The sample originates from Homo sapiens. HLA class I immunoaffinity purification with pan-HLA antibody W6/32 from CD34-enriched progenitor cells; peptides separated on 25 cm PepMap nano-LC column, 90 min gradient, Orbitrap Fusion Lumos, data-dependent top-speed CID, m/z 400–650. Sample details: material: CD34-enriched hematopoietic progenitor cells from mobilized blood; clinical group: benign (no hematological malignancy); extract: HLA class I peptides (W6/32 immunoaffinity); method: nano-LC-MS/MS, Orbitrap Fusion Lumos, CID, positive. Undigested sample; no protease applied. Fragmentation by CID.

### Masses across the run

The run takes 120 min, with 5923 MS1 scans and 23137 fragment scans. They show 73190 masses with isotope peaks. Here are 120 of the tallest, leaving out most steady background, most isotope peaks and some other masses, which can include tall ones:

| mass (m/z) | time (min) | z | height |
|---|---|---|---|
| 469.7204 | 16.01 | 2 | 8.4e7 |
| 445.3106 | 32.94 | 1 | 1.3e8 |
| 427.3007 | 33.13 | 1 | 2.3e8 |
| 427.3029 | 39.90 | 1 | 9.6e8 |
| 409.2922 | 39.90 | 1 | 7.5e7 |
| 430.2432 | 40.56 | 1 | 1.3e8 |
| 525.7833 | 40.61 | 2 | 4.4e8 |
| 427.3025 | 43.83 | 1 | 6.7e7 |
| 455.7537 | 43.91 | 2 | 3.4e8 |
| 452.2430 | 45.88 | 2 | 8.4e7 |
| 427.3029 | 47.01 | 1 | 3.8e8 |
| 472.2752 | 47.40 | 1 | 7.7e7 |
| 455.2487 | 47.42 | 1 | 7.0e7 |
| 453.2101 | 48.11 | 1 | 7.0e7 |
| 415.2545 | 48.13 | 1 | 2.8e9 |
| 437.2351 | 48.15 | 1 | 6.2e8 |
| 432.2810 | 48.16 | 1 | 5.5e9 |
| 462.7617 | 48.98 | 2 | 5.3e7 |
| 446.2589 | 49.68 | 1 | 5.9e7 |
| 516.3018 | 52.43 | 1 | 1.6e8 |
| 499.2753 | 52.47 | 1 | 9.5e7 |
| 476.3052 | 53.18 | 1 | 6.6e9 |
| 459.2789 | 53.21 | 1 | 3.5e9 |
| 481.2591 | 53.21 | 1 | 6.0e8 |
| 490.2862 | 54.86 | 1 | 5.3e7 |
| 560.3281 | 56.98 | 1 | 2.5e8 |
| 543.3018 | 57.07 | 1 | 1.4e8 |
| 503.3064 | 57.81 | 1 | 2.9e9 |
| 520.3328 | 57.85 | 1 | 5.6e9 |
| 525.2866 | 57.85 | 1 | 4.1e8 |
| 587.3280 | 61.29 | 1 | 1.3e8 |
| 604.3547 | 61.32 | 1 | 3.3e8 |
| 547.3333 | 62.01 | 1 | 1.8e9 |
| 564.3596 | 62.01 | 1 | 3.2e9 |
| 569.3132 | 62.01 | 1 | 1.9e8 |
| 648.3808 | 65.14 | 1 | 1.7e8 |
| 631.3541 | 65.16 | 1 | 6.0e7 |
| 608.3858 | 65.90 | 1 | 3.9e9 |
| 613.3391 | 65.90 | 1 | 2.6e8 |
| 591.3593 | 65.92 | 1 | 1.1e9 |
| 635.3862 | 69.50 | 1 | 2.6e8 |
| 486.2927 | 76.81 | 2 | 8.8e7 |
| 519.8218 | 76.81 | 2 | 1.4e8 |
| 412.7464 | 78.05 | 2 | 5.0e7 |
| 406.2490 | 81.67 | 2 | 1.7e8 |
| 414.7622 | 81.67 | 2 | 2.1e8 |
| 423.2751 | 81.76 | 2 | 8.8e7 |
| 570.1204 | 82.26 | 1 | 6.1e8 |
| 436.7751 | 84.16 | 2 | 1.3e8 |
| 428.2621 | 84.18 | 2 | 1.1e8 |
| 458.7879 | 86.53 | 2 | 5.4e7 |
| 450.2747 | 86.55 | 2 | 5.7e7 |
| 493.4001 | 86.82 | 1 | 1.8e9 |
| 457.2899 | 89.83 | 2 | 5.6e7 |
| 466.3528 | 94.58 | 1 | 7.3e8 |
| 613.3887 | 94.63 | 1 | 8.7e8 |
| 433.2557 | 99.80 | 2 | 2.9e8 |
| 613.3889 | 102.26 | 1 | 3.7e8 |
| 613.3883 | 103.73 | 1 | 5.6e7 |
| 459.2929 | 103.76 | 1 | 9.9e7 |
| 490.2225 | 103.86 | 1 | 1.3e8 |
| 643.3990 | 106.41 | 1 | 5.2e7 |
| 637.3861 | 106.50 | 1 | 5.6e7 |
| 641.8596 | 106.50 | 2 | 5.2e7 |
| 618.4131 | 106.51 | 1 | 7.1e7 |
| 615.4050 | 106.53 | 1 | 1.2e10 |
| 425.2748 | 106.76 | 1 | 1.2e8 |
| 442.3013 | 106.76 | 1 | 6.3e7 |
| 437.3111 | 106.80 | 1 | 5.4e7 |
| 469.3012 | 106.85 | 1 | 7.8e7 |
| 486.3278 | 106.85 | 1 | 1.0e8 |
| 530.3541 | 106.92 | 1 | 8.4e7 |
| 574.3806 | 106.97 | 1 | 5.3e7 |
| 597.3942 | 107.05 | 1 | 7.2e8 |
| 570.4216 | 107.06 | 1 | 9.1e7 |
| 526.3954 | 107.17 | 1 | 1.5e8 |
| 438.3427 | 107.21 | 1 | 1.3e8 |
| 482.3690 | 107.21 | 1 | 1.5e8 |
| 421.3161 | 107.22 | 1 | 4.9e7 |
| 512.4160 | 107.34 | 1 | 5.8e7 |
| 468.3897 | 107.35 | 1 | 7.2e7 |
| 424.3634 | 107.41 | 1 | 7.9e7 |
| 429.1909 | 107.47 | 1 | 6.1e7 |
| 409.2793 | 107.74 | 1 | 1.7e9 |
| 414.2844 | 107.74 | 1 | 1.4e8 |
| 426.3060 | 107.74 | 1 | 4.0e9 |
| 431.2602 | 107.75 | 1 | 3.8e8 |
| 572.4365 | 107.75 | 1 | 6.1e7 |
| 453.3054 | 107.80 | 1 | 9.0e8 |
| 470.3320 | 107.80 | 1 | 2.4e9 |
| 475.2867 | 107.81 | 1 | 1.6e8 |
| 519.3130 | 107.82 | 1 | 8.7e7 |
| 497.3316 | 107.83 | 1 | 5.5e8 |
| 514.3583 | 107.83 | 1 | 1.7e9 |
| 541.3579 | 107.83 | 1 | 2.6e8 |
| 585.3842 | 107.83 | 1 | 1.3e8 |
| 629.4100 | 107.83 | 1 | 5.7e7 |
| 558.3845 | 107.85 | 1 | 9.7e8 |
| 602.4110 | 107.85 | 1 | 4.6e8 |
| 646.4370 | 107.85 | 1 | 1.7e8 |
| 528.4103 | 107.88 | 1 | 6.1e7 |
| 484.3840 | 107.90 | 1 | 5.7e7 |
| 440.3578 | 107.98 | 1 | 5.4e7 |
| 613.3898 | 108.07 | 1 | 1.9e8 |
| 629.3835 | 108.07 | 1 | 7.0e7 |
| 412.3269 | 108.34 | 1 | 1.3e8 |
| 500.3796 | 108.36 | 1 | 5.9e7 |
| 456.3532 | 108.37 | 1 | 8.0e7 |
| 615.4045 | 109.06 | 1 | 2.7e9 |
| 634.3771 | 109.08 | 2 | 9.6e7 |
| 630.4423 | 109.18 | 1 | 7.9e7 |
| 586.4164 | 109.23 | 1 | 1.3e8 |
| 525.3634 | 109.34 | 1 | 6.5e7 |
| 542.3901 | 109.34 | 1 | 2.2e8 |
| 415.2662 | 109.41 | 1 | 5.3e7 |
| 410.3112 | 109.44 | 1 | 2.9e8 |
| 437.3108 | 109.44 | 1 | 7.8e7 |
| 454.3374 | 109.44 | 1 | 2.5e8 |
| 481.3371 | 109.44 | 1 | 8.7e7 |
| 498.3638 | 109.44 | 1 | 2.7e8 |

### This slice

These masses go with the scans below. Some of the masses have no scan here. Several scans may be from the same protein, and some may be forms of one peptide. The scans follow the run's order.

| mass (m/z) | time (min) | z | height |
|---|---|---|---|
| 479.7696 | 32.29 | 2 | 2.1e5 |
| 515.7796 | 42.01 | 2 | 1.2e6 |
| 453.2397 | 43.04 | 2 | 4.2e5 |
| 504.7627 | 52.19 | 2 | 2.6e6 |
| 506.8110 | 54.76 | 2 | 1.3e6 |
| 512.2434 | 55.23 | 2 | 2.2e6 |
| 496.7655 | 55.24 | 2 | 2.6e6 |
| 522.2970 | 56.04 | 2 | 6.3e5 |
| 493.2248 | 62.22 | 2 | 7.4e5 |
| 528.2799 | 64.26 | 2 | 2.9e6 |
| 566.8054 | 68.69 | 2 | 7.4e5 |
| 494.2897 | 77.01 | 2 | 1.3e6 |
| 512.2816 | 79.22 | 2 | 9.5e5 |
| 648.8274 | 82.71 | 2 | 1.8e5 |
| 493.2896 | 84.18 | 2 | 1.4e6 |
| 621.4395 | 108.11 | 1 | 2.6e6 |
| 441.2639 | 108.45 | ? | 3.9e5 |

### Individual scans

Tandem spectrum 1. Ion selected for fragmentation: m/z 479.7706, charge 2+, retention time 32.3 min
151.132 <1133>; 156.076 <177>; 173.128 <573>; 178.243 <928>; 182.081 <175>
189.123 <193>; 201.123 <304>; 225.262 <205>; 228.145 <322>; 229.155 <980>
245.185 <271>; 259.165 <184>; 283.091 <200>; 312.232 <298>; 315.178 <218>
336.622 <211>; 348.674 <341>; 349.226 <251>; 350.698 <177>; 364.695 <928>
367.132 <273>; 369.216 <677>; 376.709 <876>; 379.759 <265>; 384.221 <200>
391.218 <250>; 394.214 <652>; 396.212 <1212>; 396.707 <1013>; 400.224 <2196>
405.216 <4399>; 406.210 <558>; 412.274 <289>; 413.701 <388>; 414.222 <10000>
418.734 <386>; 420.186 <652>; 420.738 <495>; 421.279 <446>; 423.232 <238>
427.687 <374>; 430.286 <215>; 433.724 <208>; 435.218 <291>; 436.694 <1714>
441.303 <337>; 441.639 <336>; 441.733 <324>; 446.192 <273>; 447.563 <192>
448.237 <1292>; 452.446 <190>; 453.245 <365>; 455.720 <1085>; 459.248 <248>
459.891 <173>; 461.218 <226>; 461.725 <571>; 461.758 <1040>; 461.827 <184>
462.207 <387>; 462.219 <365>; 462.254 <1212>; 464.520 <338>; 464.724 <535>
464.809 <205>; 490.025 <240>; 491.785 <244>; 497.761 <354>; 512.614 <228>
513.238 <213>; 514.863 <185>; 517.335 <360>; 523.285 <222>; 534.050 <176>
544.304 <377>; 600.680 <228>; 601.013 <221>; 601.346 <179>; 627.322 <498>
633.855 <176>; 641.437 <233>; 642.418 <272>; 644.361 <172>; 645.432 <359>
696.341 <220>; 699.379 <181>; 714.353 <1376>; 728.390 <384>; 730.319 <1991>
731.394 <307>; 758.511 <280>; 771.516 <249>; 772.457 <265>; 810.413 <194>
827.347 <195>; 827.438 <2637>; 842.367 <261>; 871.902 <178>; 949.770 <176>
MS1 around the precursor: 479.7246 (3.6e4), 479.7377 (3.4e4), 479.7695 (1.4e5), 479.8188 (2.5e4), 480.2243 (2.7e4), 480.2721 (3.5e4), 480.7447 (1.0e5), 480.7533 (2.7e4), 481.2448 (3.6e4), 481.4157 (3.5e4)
Plausible peptides:
- ARSPTNSLL (prob. 99%)
Source protein: Protein Tob2 (TOB2, Q14106)
Peak assignments: 245.185 y2, 644.361 y6, 731.394 y7, 228.145 b2, 315.178 b3, 627.322 b6, 714.353 b7, 827.438 b8, 414.222 b8²⁺, 696.341 b7-H2O, 348.674 b7-H2O²⁺, 810.413 b8-NH3, 405.216 b8-H2O²⁺

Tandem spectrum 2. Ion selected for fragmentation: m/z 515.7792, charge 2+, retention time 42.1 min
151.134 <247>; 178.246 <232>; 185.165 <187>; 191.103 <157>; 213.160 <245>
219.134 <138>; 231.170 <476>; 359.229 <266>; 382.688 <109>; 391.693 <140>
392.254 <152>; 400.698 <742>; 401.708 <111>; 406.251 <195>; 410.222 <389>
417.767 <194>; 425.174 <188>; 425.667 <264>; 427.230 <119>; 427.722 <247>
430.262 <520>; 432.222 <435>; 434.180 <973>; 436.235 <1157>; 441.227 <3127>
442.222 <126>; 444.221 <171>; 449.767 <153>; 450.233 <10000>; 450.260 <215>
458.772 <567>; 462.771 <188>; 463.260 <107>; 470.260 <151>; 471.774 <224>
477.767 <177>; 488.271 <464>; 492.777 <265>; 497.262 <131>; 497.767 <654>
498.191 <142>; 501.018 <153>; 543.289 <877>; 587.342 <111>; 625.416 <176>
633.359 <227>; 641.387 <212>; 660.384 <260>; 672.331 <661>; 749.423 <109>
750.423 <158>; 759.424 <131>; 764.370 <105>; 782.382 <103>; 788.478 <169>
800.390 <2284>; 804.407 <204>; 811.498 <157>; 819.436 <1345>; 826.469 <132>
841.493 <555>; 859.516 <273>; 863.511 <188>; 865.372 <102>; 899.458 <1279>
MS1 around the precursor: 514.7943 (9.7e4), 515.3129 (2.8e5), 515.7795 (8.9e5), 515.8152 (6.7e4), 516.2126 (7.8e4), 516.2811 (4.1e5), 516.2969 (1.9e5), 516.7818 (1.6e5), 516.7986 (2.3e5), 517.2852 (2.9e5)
Plausible peptides:
- DRATVEQVL (prob. 99%)
Source protein: Serine/threonine-protein kinase RIO1 (RIOK1, Q9BRS2)
Peak assignments: 231.170 y2, 359.229 y3, 488.271 y4, 587.342 y5, 759.424 y7, 444.221 b4, 543.289 b5, 672.331 b6, 800.390 b7, 400.698 b7²⁺, 899.458 b8, 450.233 b8²⁺, 213.160 y2-H2O, 470.260 y4-H2O, 782.382 b7-H2O, 391.693 b7-H2O²⁺, 441.227 b8-H2O²⁺
Apparently also in the isolation window: GLAKRVWSL (2+, m/z 515.31): 219.134 y2, 625.416 b6, 660.384 y5, 788.478 y6, 811.498 b7, 859.516 y7

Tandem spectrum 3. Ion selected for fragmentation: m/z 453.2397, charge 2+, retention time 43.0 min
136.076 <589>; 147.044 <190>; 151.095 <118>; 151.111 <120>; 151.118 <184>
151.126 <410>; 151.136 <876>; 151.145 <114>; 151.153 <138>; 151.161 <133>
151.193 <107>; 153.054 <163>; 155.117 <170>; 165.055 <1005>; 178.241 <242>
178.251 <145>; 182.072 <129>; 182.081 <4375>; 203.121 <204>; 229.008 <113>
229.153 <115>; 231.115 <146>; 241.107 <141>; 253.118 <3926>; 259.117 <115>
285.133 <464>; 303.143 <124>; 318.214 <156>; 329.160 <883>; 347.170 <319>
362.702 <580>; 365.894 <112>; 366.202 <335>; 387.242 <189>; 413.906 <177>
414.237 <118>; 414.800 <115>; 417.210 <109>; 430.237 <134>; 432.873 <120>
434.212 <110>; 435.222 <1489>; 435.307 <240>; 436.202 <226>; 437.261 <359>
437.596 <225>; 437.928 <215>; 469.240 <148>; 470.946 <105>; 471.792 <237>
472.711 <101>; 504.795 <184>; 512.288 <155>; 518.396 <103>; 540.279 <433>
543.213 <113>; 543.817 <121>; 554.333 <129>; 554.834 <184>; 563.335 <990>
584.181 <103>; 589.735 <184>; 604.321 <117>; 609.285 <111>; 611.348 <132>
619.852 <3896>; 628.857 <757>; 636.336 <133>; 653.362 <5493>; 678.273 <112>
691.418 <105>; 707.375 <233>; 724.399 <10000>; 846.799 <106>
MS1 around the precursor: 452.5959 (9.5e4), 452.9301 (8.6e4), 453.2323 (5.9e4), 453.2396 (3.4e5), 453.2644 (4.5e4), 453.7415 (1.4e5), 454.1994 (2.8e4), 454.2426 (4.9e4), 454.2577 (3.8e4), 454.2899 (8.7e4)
Plausible peptides:
- VPASNAIAY (prob. 99%)
Source protein: DENN domain-containing protein 4C (DENND4C, Q5VZ89)
Peak assignments: 182.081 y1, 253.118 y2, 366.202 y3, 469.240 b5, 540.279 b6, 653.362 b7, 724.399 b8, 636.336 b7-NH3, 707.375 b8-NH3, 136.076 imm. Y

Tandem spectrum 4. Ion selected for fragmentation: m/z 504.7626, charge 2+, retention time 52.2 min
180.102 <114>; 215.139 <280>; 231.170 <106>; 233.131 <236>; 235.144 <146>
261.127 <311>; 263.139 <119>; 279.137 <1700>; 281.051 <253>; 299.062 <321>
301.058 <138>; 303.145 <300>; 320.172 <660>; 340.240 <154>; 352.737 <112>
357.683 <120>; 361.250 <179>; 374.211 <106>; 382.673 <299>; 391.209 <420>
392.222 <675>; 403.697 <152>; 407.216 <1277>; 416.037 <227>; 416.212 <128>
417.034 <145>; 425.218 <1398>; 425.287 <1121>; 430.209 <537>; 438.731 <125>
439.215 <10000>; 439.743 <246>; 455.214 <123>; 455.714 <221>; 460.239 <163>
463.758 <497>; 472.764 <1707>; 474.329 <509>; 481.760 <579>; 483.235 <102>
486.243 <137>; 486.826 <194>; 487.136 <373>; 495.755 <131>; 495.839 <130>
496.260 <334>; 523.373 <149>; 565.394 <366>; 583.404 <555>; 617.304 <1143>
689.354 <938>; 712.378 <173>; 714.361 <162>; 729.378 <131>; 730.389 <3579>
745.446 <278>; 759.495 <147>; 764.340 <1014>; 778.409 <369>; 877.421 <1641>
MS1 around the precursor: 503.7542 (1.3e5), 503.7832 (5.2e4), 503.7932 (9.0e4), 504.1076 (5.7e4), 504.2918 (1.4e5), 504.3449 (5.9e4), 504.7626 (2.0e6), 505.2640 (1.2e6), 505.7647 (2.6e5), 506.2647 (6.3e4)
Plausible peptides:
- YRAPEIM[+15.9949]L (prob. 80%)
- YRAPELM[+15.9949]L (prob. 20%)
These differ only by I and L, which have the same mass.
Source protein: Mitogen-activated protein kinase 14 (MAPK14, Q16539) (or a close relative)
Peak assignments under the best match: 279.137 y2, 392.222 y3, 689.354 y6, 320.172 b2, 391.209 b3, 617.304 b5, 730.389 b6, 877.421 b7, 439.215 b7²⁺, 215.139 y2-CH4SO, 261.127 y2-H2O, 374.211 y3-H2O, 303.145 b2-NH3, 712.378 b6-H2O, 430.209 b7-H2O²⁺, 472.764 p-CH4SO²⁺, 495.755 p-H2O²⁺

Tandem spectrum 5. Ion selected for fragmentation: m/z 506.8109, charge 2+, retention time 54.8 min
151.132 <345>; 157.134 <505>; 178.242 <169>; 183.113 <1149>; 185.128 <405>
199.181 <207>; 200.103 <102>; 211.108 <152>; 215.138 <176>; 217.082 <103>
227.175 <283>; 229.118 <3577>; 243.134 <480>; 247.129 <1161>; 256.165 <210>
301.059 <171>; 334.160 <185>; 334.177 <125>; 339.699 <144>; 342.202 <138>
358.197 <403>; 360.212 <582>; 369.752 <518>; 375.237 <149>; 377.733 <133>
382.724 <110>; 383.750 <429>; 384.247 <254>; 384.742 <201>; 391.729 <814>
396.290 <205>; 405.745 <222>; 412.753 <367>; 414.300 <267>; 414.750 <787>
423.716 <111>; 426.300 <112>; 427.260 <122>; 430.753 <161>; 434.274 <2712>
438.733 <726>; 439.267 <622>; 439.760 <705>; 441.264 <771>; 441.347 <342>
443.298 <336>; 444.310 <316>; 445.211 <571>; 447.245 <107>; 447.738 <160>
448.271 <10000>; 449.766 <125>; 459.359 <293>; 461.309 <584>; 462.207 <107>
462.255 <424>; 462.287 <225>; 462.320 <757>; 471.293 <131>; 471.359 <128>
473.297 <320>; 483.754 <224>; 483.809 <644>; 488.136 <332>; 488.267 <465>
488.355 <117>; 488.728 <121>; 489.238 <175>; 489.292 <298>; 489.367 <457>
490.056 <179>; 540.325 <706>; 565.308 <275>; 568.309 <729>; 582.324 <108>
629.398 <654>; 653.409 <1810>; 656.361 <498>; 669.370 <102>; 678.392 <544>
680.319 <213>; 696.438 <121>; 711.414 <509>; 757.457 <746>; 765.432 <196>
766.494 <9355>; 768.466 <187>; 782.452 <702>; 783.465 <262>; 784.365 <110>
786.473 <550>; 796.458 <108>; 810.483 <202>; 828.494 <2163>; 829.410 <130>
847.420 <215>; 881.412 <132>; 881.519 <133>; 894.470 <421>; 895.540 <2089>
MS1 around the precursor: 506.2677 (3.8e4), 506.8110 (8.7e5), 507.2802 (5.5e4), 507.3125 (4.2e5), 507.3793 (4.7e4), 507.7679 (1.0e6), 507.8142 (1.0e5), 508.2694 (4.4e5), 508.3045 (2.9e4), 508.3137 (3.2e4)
Plausible peptides:
- ALAQRLLEV (prob. 99%)
Source protein: Nesprin-3 (SYNE3, Q6ZMZ3)
Peak assignments: 247.129 y2, 360.212 y3, 473.297 y4, 629.398 y5, 757.457 y6, 828.494 y7, 414.750 y7²⁺, 471.293 y8²⁺, 185.128 b2, 256.165 b3, 540.325 b5, 653.409 b6, 766.494 b7, 383.750 b7²⁺, 895.540 b8, 448.271 b8²⁺, 229.118 y2-H2O, 342.202 y3-H2O, 810.483 y7-H2O, 405.745 y7-H2O²⁺, 462.287 y8-H2O²⁺, 375.237 b7-NH3²⁺, 439.267 b8-H2O²⁺, 439.760 b8-NH3²⁺, 157.134 a2, 199.181 int(LL-CO), 200.103 int(AQ), 215.138 int(LE-CO), 227.175 int(LL), 243.134 int(LE)

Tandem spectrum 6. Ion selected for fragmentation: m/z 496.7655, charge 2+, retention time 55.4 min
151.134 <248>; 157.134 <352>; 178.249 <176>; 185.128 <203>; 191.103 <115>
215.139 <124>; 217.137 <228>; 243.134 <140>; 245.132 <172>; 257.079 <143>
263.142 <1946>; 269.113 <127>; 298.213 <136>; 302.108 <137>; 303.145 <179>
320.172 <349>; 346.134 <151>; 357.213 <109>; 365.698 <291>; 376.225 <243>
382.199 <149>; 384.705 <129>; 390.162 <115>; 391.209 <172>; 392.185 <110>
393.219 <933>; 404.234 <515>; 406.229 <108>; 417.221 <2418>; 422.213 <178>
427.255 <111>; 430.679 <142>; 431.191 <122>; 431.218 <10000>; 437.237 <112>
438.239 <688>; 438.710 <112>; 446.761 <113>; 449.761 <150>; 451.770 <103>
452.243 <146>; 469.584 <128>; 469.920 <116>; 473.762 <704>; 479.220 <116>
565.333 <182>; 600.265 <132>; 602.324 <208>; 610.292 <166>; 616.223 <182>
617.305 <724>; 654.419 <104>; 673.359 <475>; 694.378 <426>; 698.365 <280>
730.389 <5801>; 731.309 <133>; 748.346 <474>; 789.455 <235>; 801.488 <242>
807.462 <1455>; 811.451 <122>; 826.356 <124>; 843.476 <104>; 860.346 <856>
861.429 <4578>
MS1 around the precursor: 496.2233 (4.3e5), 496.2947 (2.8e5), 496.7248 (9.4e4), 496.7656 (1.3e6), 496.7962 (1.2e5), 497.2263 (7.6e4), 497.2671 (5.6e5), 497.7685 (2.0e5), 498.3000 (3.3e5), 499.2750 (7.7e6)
Plausible peptides:
- YRAPEIML (prob. 75%)
- YRAPELML (prob. 15%)
These differ only by I and L, which have the same mass.
Source protein: Mitogen-activated protein kinase 14 (MAPK14, Q16539) (or a close relative)
Peak assignments under the best match: 263.142 y2, 376.225 y3, 602.324 y5, 673.359 y6, 320.172 b2, 391.209 b3, 617.305 b5, 730.389 b6, 365.698 b6²⁺, 861.429 b7, 431.218 b7²⁺, 245.132 y2-H2O, 811.451 y7-H2O, 406.229 y7-H2O²⁺, 303.145 b2-NH3, 422.213 b7-H2O²⁺, 215.139 int(EI-CO), 243.134 int(EI)
Apparently also in the isolation window: AILEKVFTA (2+, m/z 496.29): 185.128 b2, 191.103 y2, 298.213 b3, 427.255 b4, 437.237 y4, 565.333 y5, 654.419 b6, 694.378 y6, 801.488 b7, 807.462 y7

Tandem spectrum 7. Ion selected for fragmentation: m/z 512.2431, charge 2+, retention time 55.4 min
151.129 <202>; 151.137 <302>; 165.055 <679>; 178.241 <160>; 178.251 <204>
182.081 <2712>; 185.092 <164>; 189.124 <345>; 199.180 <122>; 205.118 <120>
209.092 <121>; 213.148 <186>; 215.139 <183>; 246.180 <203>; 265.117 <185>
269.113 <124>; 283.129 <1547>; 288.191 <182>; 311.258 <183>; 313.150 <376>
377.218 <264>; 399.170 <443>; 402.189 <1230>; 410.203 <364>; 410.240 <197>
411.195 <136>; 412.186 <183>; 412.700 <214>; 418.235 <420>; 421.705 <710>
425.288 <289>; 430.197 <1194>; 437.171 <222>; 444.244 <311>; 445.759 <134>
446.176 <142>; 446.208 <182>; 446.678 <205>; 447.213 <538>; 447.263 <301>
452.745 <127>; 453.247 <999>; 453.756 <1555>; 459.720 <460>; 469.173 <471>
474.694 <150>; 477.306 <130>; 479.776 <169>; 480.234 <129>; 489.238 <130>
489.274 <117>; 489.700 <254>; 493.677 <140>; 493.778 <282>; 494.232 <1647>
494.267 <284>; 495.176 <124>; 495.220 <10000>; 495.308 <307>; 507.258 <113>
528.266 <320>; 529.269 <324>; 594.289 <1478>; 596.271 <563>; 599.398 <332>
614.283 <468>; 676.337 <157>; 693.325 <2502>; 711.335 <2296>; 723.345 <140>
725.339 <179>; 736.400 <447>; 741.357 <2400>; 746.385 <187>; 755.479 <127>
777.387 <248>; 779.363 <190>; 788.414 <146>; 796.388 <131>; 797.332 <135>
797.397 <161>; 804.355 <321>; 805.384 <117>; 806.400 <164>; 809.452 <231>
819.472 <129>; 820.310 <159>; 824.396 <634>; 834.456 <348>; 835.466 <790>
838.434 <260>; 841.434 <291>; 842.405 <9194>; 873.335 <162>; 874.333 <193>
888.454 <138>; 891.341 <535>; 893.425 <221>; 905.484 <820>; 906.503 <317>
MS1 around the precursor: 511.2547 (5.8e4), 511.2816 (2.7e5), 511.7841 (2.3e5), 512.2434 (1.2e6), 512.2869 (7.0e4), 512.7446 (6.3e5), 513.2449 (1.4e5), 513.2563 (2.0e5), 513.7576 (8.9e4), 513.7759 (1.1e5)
Plausible peptides:
- SPQPPSFTY (prob. 99%)
Source protein: Zyxin (ZYX, Q15942)
Peak assignments: 182.081 y1, 283.129 y2, 430.197 y3, 614.283 y5, 711.335 y6, 185.092 b2, 313.150 b3, 410.203 b4, 507.258 b5, 594.289 b6, 741.357 b7, 842.405 b8, 265.117 y2-H2O, 412.186 y3-H2O, 596.271 y5-H2O, 693.325 y6-H2O, 723.345 b7-H2O, 824.396 b8-H2O

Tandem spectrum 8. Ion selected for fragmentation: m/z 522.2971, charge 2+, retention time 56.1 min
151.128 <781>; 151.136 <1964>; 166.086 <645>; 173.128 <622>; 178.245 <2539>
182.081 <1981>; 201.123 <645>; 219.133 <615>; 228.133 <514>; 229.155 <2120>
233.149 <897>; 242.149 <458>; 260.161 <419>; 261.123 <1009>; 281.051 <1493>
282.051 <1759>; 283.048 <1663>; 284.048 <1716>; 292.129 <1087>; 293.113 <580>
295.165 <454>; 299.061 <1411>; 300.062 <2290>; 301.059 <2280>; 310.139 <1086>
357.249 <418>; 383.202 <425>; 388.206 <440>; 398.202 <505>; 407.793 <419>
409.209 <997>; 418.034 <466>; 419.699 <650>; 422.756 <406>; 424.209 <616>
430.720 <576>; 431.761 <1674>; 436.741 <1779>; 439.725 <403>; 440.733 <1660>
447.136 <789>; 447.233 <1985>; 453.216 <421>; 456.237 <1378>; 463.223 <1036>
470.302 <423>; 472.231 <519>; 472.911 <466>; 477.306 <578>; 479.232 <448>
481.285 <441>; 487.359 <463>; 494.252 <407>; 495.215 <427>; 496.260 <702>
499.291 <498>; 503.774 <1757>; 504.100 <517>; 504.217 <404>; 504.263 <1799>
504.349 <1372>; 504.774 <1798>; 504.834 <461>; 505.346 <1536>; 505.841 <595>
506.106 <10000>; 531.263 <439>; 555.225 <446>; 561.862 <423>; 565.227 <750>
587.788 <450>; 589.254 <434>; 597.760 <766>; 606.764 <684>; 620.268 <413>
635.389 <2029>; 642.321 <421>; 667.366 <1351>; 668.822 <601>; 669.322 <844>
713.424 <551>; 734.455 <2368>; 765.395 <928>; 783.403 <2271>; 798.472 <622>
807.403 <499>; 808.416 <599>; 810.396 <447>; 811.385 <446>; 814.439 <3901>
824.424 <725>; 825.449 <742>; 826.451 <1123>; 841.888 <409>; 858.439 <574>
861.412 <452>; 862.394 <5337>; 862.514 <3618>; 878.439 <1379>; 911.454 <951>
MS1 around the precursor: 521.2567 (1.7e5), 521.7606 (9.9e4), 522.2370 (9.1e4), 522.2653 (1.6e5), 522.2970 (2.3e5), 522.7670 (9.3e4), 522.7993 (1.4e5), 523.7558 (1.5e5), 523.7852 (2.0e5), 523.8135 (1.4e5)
Plausible peptides:
- SALHIIVQY (prob. 85%)
Source protein: Protein fem-1 homolog B (FEM1B, Q9UK73)
Peak assignments: 182.081 y1, 310.139 y2, 409.209 y3, 635.389 b6, 734.455 b7, 862.514 b8, 431.761 b8²⁺, 292.129 y2-H2O, 293.113 y2-NH3, 422.756 b8-H2O²⁺

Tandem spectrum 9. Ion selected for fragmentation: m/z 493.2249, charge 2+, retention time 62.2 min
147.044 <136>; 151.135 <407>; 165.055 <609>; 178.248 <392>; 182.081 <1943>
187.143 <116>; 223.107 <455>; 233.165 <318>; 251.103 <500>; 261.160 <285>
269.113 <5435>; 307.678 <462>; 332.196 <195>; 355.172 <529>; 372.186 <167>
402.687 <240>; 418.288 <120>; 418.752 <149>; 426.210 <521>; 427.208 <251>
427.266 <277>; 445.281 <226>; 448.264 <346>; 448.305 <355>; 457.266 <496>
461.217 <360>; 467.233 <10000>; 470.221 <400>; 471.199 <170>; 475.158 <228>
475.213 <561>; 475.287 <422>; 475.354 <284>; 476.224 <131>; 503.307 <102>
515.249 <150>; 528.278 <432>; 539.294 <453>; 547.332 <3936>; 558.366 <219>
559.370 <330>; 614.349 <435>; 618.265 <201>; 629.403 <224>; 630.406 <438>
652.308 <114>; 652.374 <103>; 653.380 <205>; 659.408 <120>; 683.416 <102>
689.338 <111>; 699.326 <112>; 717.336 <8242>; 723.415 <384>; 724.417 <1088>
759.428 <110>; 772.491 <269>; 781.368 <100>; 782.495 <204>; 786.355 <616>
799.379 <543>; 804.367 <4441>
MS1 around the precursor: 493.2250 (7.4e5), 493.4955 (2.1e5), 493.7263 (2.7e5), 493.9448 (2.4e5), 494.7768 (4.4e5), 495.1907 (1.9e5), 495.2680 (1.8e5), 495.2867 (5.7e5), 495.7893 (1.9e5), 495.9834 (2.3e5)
Plausible peptides:
- DAFHFVSY (prob. 99%)
Source protein: Ubiquitin carboxyl-terminal hydrolase isozyme L5 (UCHL5, Q9Y5K5)
Peak assignments: 182.081 y1, 269.113 y2, 515.249 y4, 652.308 y5, 799.379 y6, 471.199 b4, 618.265 b5, 717.336 b6, 804.367 b7, 402.687 b7²⁺, 251.103 y2-H2O, 781.368 y6-H2O, 699.326 b6-H2O, 786.355 b7-H2O, 689.338 a6
Apparently also in the isolation window: FLALLAGAHA (2+, m/z 492.29): 261.160 b2, 332.196 b3, 355.172 y4, 426.210 y5, 445.281 b4, 539.294 y6, 558.366 b5, 629.403 b6, 652.374 y7, 723.415 y8

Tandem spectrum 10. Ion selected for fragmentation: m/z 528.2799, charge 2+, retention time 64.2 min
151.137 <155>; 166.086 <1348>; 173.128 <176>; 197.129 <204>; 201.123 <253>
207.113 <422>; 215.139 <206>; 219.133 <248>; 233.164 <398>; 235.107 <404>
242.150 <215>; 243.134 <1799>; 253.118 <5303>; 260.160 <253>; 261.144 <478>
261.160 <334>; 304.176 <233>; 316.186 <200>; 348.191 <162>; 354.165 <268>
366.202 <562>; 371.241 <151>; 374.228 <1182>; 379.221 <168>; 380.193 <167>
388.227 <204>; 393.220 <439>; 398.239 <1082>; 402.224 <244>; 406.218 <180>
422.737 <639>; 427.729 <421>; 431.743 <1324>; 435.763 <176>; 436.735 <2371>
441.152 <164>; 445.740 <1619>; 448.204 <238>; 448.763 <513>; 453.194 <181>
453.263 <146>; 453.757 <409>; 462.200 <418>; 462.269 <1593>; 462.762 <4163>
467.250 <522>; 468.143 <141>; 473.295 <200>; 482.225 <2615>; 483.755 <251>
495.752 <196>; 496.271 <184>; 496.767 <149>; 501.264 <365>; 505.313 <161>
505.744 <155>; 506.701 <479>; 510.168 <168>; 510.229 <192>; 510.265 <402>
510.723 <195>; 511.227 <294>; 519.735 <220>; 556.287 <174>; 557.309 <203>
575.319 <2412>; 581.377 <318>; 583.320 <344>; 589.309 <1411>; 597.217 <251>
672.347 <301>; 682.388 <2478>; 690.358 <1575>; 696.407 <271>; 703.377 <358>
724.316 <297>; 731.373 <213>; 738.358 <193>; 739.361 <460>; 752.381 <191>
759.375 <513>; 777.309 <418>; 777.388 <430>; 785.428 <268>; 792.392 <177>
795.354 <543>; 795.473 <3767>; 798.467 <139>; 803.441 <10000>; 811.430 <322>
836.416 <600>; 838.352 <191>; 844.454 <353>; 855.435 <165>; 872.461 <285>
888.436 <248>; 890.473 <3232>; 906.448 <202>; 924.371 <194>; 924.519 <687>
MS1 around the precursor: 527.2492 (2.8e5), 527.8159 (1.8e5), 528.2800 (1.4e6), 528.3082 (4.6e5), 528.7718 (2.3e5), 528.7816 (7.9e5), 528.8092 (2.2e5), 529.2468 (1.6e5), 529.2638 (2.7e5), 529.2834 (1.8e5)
Plausible peptides:
- FRDGLTISF (prob. 99%)
Source protein: Ubiquitin carboxyl-terminal hydrolase 9X (USP9X, Q93008) (or a close relative)
Peak assignments: 166.086 y1, 253.118 y2, 366.202 y3, 467.250 y4, 752.381 y7, 304.176 b2, 589.309 b5, 690.358 b6, 803.441 b7, 402.224 b7²⁺, 890.473 b8, 445.740 b8²⁺, 235.107 y2-H2O, 348.191 y3-H2O, 672.347 b6-H2O, 785.428 b7-H2O, 393.220 b7-H2O²⁺, 872.461 b8-H2O, 436.735 b8-H2O²⁺, 173.128 int(IS-CO), 197.129 int(LT-H2O), 201.123 int(IS), 215.139 int(LT)
Apparently also in the isolation window: TRDPLVIEL (2+, m/z 528.31): 261.144 y2, 374.228 y3, 473.295 y4, 583.320 b5, 682.388 b6, 795.473 b7, 924.519 b8

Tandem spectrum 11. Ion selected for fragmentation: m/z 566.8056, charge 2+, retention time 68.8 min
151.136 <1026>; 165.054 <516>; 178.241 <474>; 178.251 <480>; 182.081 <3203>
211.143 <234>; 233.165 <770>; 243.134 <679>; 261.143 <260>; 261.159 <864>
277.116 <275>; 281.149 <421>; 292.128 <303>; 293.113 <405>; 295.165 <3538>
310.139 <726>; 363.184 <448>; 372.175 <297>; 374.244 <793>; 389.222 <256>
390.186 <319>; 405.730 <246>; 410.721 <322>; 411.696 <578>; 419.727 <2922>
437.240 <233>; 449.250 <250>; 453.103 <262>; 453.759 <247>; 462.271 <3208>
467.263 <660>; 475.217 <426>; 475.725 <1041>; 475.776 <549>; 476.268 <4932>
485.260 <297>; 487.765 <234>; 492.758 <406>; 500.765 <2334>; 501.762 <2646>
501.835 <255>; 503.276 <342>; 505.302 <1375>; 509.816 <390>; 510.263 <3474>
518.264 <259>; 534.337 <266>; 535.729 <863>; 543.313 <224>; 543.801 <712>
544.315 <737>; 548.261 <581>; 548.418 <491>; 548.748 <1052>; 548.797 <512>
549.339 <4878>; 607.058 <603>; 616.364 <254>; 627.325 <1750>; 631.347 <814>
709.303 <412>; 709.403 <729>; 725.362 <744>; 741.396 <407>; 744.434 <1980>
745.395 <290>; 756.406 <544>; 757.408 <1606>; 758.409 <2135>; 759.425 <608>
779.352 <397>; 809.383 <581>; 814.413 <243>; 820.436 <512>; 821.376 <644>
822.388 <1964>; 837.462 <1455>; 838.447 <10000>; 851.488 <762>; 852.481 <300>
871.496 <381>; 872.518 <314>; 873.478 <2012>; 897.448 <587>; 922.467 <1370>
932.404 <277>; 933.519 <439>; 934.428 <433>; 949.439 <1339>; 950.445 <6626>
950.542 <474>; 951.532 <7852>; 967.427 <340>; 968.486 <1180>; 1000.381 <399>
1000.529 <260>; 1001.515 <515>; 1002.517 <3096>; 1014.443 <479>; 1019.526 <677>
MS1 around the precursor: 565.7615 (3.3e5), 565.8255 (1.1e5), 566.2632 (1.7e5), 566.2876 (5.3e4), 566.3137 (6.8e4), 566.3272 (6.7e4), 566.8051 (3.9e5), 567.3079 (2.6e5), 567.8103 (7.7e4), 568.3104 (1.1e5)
Plausible peptides:
- LPLTHFELY (prob. 99%)
Source protein: 26S proteasome regulatory subunit 6B (PSMC4, P43686)
Peak assignments: 182.081 y1, 295.165 y2, 809.383 y6, 922.467 y7, 1019.526 y8, 510.263 y8²⁺, 211.143 b2, 709.403 b6, 838.447 b7, 419.727 b7²⁺, 951.532 b8, 476.268 b8²⁺, 1001.515 y8-H2O, 820.436 b7-H2O, 410.721 b7-H2O²⁺, 933.519 b8-H2O, 467.263 b8-H2O²⁺, 449.250 int(PLTH), 725.362 int(PLTHFE)
Apparently also in the isolation window: KLM[+15.9949]ELLEEI (2+, m/z 567.31): 261.143 y2, 389.222 b3, 390.186 y3, 518.264 b4, 631.347 b5, 744.434 b6, 745.395 y6, 873.478 b7, 1002.517 b8

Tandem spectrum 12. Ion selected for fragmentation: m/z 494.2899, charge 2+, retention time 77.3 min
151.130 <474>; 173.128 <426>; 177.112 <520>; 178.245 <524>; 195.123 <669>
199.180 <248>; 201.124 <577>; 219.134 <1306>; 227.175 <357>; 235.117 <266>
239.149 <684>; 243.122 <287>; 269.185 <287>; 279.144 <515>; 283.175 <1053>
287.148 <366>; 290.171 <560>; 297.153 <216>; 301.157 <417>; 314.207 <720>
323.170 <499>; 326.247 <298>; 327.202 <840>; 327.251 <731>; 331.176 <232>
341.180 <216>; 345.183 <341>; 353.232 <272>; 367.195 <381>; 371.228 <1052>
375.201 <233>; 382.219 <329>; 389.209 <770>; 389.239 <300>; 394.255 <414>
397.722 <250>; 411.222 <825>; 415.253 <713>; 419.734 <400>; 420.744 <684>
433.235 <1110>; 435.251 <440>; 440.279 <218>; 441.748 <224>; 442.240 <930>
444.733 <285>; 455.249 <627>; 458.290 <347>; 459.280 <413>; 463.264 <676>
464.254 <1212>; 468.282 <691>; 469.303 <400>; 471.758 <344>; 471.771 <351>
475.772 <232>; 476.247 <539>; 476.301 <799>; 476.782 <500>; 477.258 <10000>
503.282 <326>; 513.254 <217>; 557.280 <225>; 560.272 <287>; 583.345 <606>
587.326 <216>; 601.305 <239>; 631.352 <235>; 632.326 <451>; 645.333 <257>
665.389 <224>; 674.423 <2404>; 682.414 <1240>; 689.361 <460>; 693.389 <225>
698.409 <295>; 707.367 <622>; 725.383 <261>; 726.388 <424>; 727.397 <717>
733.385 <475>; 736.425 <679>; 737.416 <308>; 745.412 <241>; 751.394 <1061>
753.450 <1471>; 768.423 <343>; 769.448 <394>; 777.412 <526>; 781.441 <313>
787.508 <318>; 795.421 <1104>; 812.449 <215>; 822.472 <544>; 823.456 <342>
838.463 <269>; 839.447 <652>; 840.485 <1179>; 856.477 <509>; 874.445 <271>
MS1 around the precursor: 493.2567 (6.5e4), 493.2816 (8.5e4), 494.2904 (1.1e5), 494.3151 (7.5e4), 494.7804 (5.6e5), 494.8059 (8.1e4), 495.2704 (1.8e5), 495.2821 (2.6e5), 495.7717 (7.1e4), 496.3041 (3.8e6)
Plausible peptides:
- SLLGPLTSSL (prob. 90%)
Source protein: Homeobox protein SIX1 (SIX1, Q15475)
Peak assignments: 219.134 y2, 201.124 b2, 314.207 b3, 371.228 b4, 468.282 b5, 682.414 b7, 769.448 b8, 856.477 b9, 838.463 b9-H2O, 173.128 a2

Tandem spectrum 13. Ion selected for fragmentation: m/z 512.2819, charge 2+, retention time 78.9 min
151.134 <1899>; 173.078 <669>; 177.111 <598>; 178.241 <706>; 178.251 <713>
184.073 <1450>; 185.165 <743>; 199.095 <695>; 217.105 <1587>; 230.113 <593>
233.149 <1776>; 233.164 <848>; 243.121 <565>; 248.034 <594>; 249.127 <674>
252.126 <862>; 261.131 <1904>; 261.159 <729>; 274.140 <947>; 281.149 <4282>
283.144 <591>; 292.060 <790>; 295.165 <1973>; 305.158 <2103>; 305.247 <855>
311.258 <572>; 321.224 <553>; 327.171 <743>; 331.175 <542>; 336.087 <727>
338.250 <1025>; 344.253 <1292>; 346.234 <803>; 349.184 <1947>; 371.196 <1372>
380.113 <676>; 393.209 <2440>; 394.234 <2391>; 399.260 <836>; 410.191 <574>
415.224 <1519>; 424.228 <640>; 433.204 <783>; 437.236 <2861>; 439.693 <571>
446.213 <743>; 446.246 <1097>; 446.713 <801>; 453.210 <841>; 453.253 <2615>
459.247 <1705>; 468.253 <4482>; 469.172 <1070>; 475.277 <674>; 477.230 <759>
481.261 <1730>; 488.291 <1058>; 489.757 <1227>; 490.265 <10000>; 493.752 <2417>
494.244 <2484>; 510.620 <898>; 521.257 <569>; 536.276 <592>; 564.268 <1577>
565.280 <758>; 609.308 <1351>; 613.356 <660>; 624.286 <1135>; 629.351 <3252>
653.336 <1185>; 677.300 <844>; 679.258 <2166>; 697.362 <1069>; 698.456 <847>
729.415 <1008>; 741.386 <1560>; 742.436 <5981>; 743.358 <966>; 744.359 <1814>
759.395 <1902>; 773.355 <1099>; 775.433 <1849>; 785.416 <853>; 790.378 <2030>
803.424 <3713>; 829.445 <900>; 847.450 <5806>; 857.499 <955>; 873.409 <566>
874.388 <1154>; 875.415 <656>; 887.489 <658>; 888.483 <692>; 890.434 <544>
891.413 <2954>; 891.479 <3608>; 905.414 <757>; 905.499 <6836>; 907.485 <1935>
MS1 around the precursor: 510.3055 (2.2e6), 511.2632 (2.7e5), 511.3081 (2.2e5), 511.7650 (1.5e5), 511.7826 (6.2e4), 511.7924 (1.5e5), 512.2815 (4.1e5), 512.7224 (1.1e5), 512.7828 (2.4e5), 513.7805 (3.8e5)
Plausible peptides:
- VLFQSSLMV (prob. 80%)
Source protein: Protein FAM117A (FAM117A, Q9C073), if the peptide is right
Peak assignments: 249.127 y2, 536.276 y5, 488.291 b4, 775.433 b7, 185.165 a2

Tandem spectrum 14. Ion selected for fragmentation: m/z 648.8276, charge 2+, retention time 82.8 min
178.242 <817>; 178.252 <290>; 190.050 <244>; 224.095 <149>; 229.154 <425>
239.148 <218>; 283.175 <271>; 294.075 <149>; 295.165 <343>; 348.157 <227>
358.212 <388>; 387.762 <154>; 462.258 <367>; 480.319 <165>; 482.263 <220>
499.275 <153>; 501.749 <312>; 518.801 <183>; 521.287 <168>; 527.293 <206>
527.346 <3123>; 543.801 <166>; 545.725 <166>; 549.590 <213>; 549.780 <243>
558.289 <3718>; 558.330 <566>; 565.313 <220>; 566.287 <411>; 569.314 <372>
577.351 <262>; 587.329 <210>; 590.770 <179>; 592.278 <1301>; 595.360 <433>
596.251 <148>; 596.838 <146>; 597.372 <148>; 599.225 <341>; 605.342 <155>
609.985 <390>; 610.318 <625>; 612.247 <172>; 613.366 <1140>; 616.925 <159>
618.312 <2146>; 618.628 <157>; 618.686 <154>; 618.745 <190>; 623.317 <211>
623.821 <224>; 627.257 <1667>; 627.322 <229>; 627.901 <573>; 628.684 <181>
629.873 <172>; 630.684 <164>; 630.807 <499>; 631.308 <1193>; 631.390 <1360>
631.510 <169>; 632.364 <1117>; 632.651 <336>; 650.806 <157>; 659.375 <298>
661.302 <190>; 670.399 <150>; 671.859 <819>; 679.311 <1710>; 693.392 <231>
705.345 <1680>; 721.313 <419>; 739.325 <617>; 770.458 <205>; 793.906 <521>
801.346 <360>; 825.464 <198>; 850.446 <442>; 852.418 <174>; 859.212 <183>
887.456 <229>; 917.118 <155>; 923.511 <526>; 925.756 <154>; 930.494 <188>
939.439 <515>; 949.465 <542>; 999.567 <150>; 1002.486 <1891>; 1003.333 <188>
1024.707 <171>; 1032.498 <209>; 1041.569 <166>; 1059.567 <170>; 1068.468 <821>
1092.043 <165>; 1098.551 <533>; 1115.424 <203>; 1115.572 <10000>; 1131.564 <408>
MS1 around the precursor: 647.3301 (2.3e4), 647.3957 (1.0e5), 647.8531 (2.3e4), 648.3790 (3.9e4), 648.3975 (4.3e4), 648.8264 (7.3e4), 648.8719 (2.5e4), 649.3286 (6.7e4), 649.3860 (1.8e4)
Plausible peptides:
- LPFSLTNNDLY (prob. 99%)
Source protein: Zinc finger CCHC-type and RNA-binding motif-containing protein 1 (ZCRB1, Q8TBF4)
Peak assignments: 295.165 y2, 739.325 y6, 939.439 y8, 358.212 b3, 558.330 b5, 659.375 b6, 887.456 b8, 1002.486 b9, 1115.572 b10, 721.313 y6-H2O, 1098.551 b10-NH3
Apparently also in the isolation window: SLM[+15.9949]PFSPYEPL (2+, m/z 648.81): 229.154 y2, 348.157 b3, 592.278 b5, 618.312 y5, 679.311 b6, 705.345 y6, 852.418 y7, 949.465 y8, 1068.468 b9

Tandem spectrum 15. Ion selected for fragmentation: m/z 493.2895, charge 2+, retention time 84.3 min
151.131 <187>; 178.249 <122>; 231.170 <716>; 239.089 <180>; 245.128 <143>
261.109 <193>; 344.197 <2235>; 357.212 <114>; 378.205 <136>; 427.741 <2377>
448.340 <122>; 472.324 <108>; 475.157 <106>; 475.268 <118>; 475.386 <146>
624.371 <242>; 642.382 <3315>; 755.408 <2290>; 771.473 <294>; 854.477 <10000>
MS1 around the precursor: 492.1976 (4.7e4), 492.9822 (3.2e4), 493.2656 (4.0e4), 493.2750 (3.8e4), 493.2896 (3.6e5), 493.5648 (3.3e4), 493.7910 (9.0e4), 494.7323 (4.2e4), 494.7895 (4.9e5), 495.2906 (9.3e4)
Plausible peptides:
- FPVPGSGLVL (prob. 90%)
Source protein: Lysosome-associated membrane glycoprotein 2 (LAMP2, P13473)
Peak assignments: 231.170 y2, 642.382 y7, 245.128 b2, 344.197 b3, 755.408 b8, 854.477 b9, 624.371 y7-H2O, 357.212 int(SGLV)

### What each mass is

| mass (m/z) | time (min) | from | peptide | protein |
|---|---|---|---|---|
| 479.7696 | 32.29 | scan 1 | ARSPTNSLL | TOB2 |
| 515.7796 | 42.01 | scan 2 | DRATVEQVL | RIOK1 |
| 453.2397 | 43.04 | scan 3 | VPASNAIAY | DENND4C |
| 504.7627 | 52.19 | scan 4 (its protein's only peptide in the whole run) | YRAPEIM[+15.9949]L (I or L uncertain) | MAPK14 (or a close relative) (rests on one peptide) |
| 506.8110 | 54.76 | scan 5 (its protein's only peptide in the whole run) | ALAQRLLEV | SYNE3 (rests on one peptide) |
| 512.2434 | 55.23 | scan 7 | SPQPPSFTY | ZYX |
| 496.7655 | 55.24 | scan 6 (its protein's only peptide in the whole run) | YRAPEIML (I or L uncertain) | MAPK14 (or a close relative) (rests on one peptide) |
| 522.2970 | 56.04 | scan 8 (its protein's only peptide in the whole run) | SALHIIVQY | FEM1B (rests on one peptide) |
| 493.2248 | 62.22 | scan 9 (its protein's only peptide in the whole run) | DAFHFVSY | UCHL5 (rests on one peptide) |
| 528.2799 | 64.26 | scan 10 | FRDGLTISF | USP9X (or a close relative) |
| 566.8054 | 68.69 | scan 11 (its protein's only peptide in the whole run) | LPLTHFELY | PSMC4 (rests on one peptide) |
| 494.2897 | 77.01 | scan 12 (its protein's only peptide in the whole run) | SLLGPLTSSL | SIX1 (rests on one peptide) |
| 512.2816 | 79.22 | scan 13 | VLFQSSLMV (uncertain) | FAM117A, if the peptide is right |
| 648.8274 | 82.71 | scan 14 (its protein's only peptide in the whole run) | LPFSLTNNDLY | ZCRB1 (rests on one peptide) |
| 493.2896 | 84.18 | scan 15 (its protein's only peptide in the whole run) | FPVPGSGLVL | LAMP2 (rests on one peptide) |
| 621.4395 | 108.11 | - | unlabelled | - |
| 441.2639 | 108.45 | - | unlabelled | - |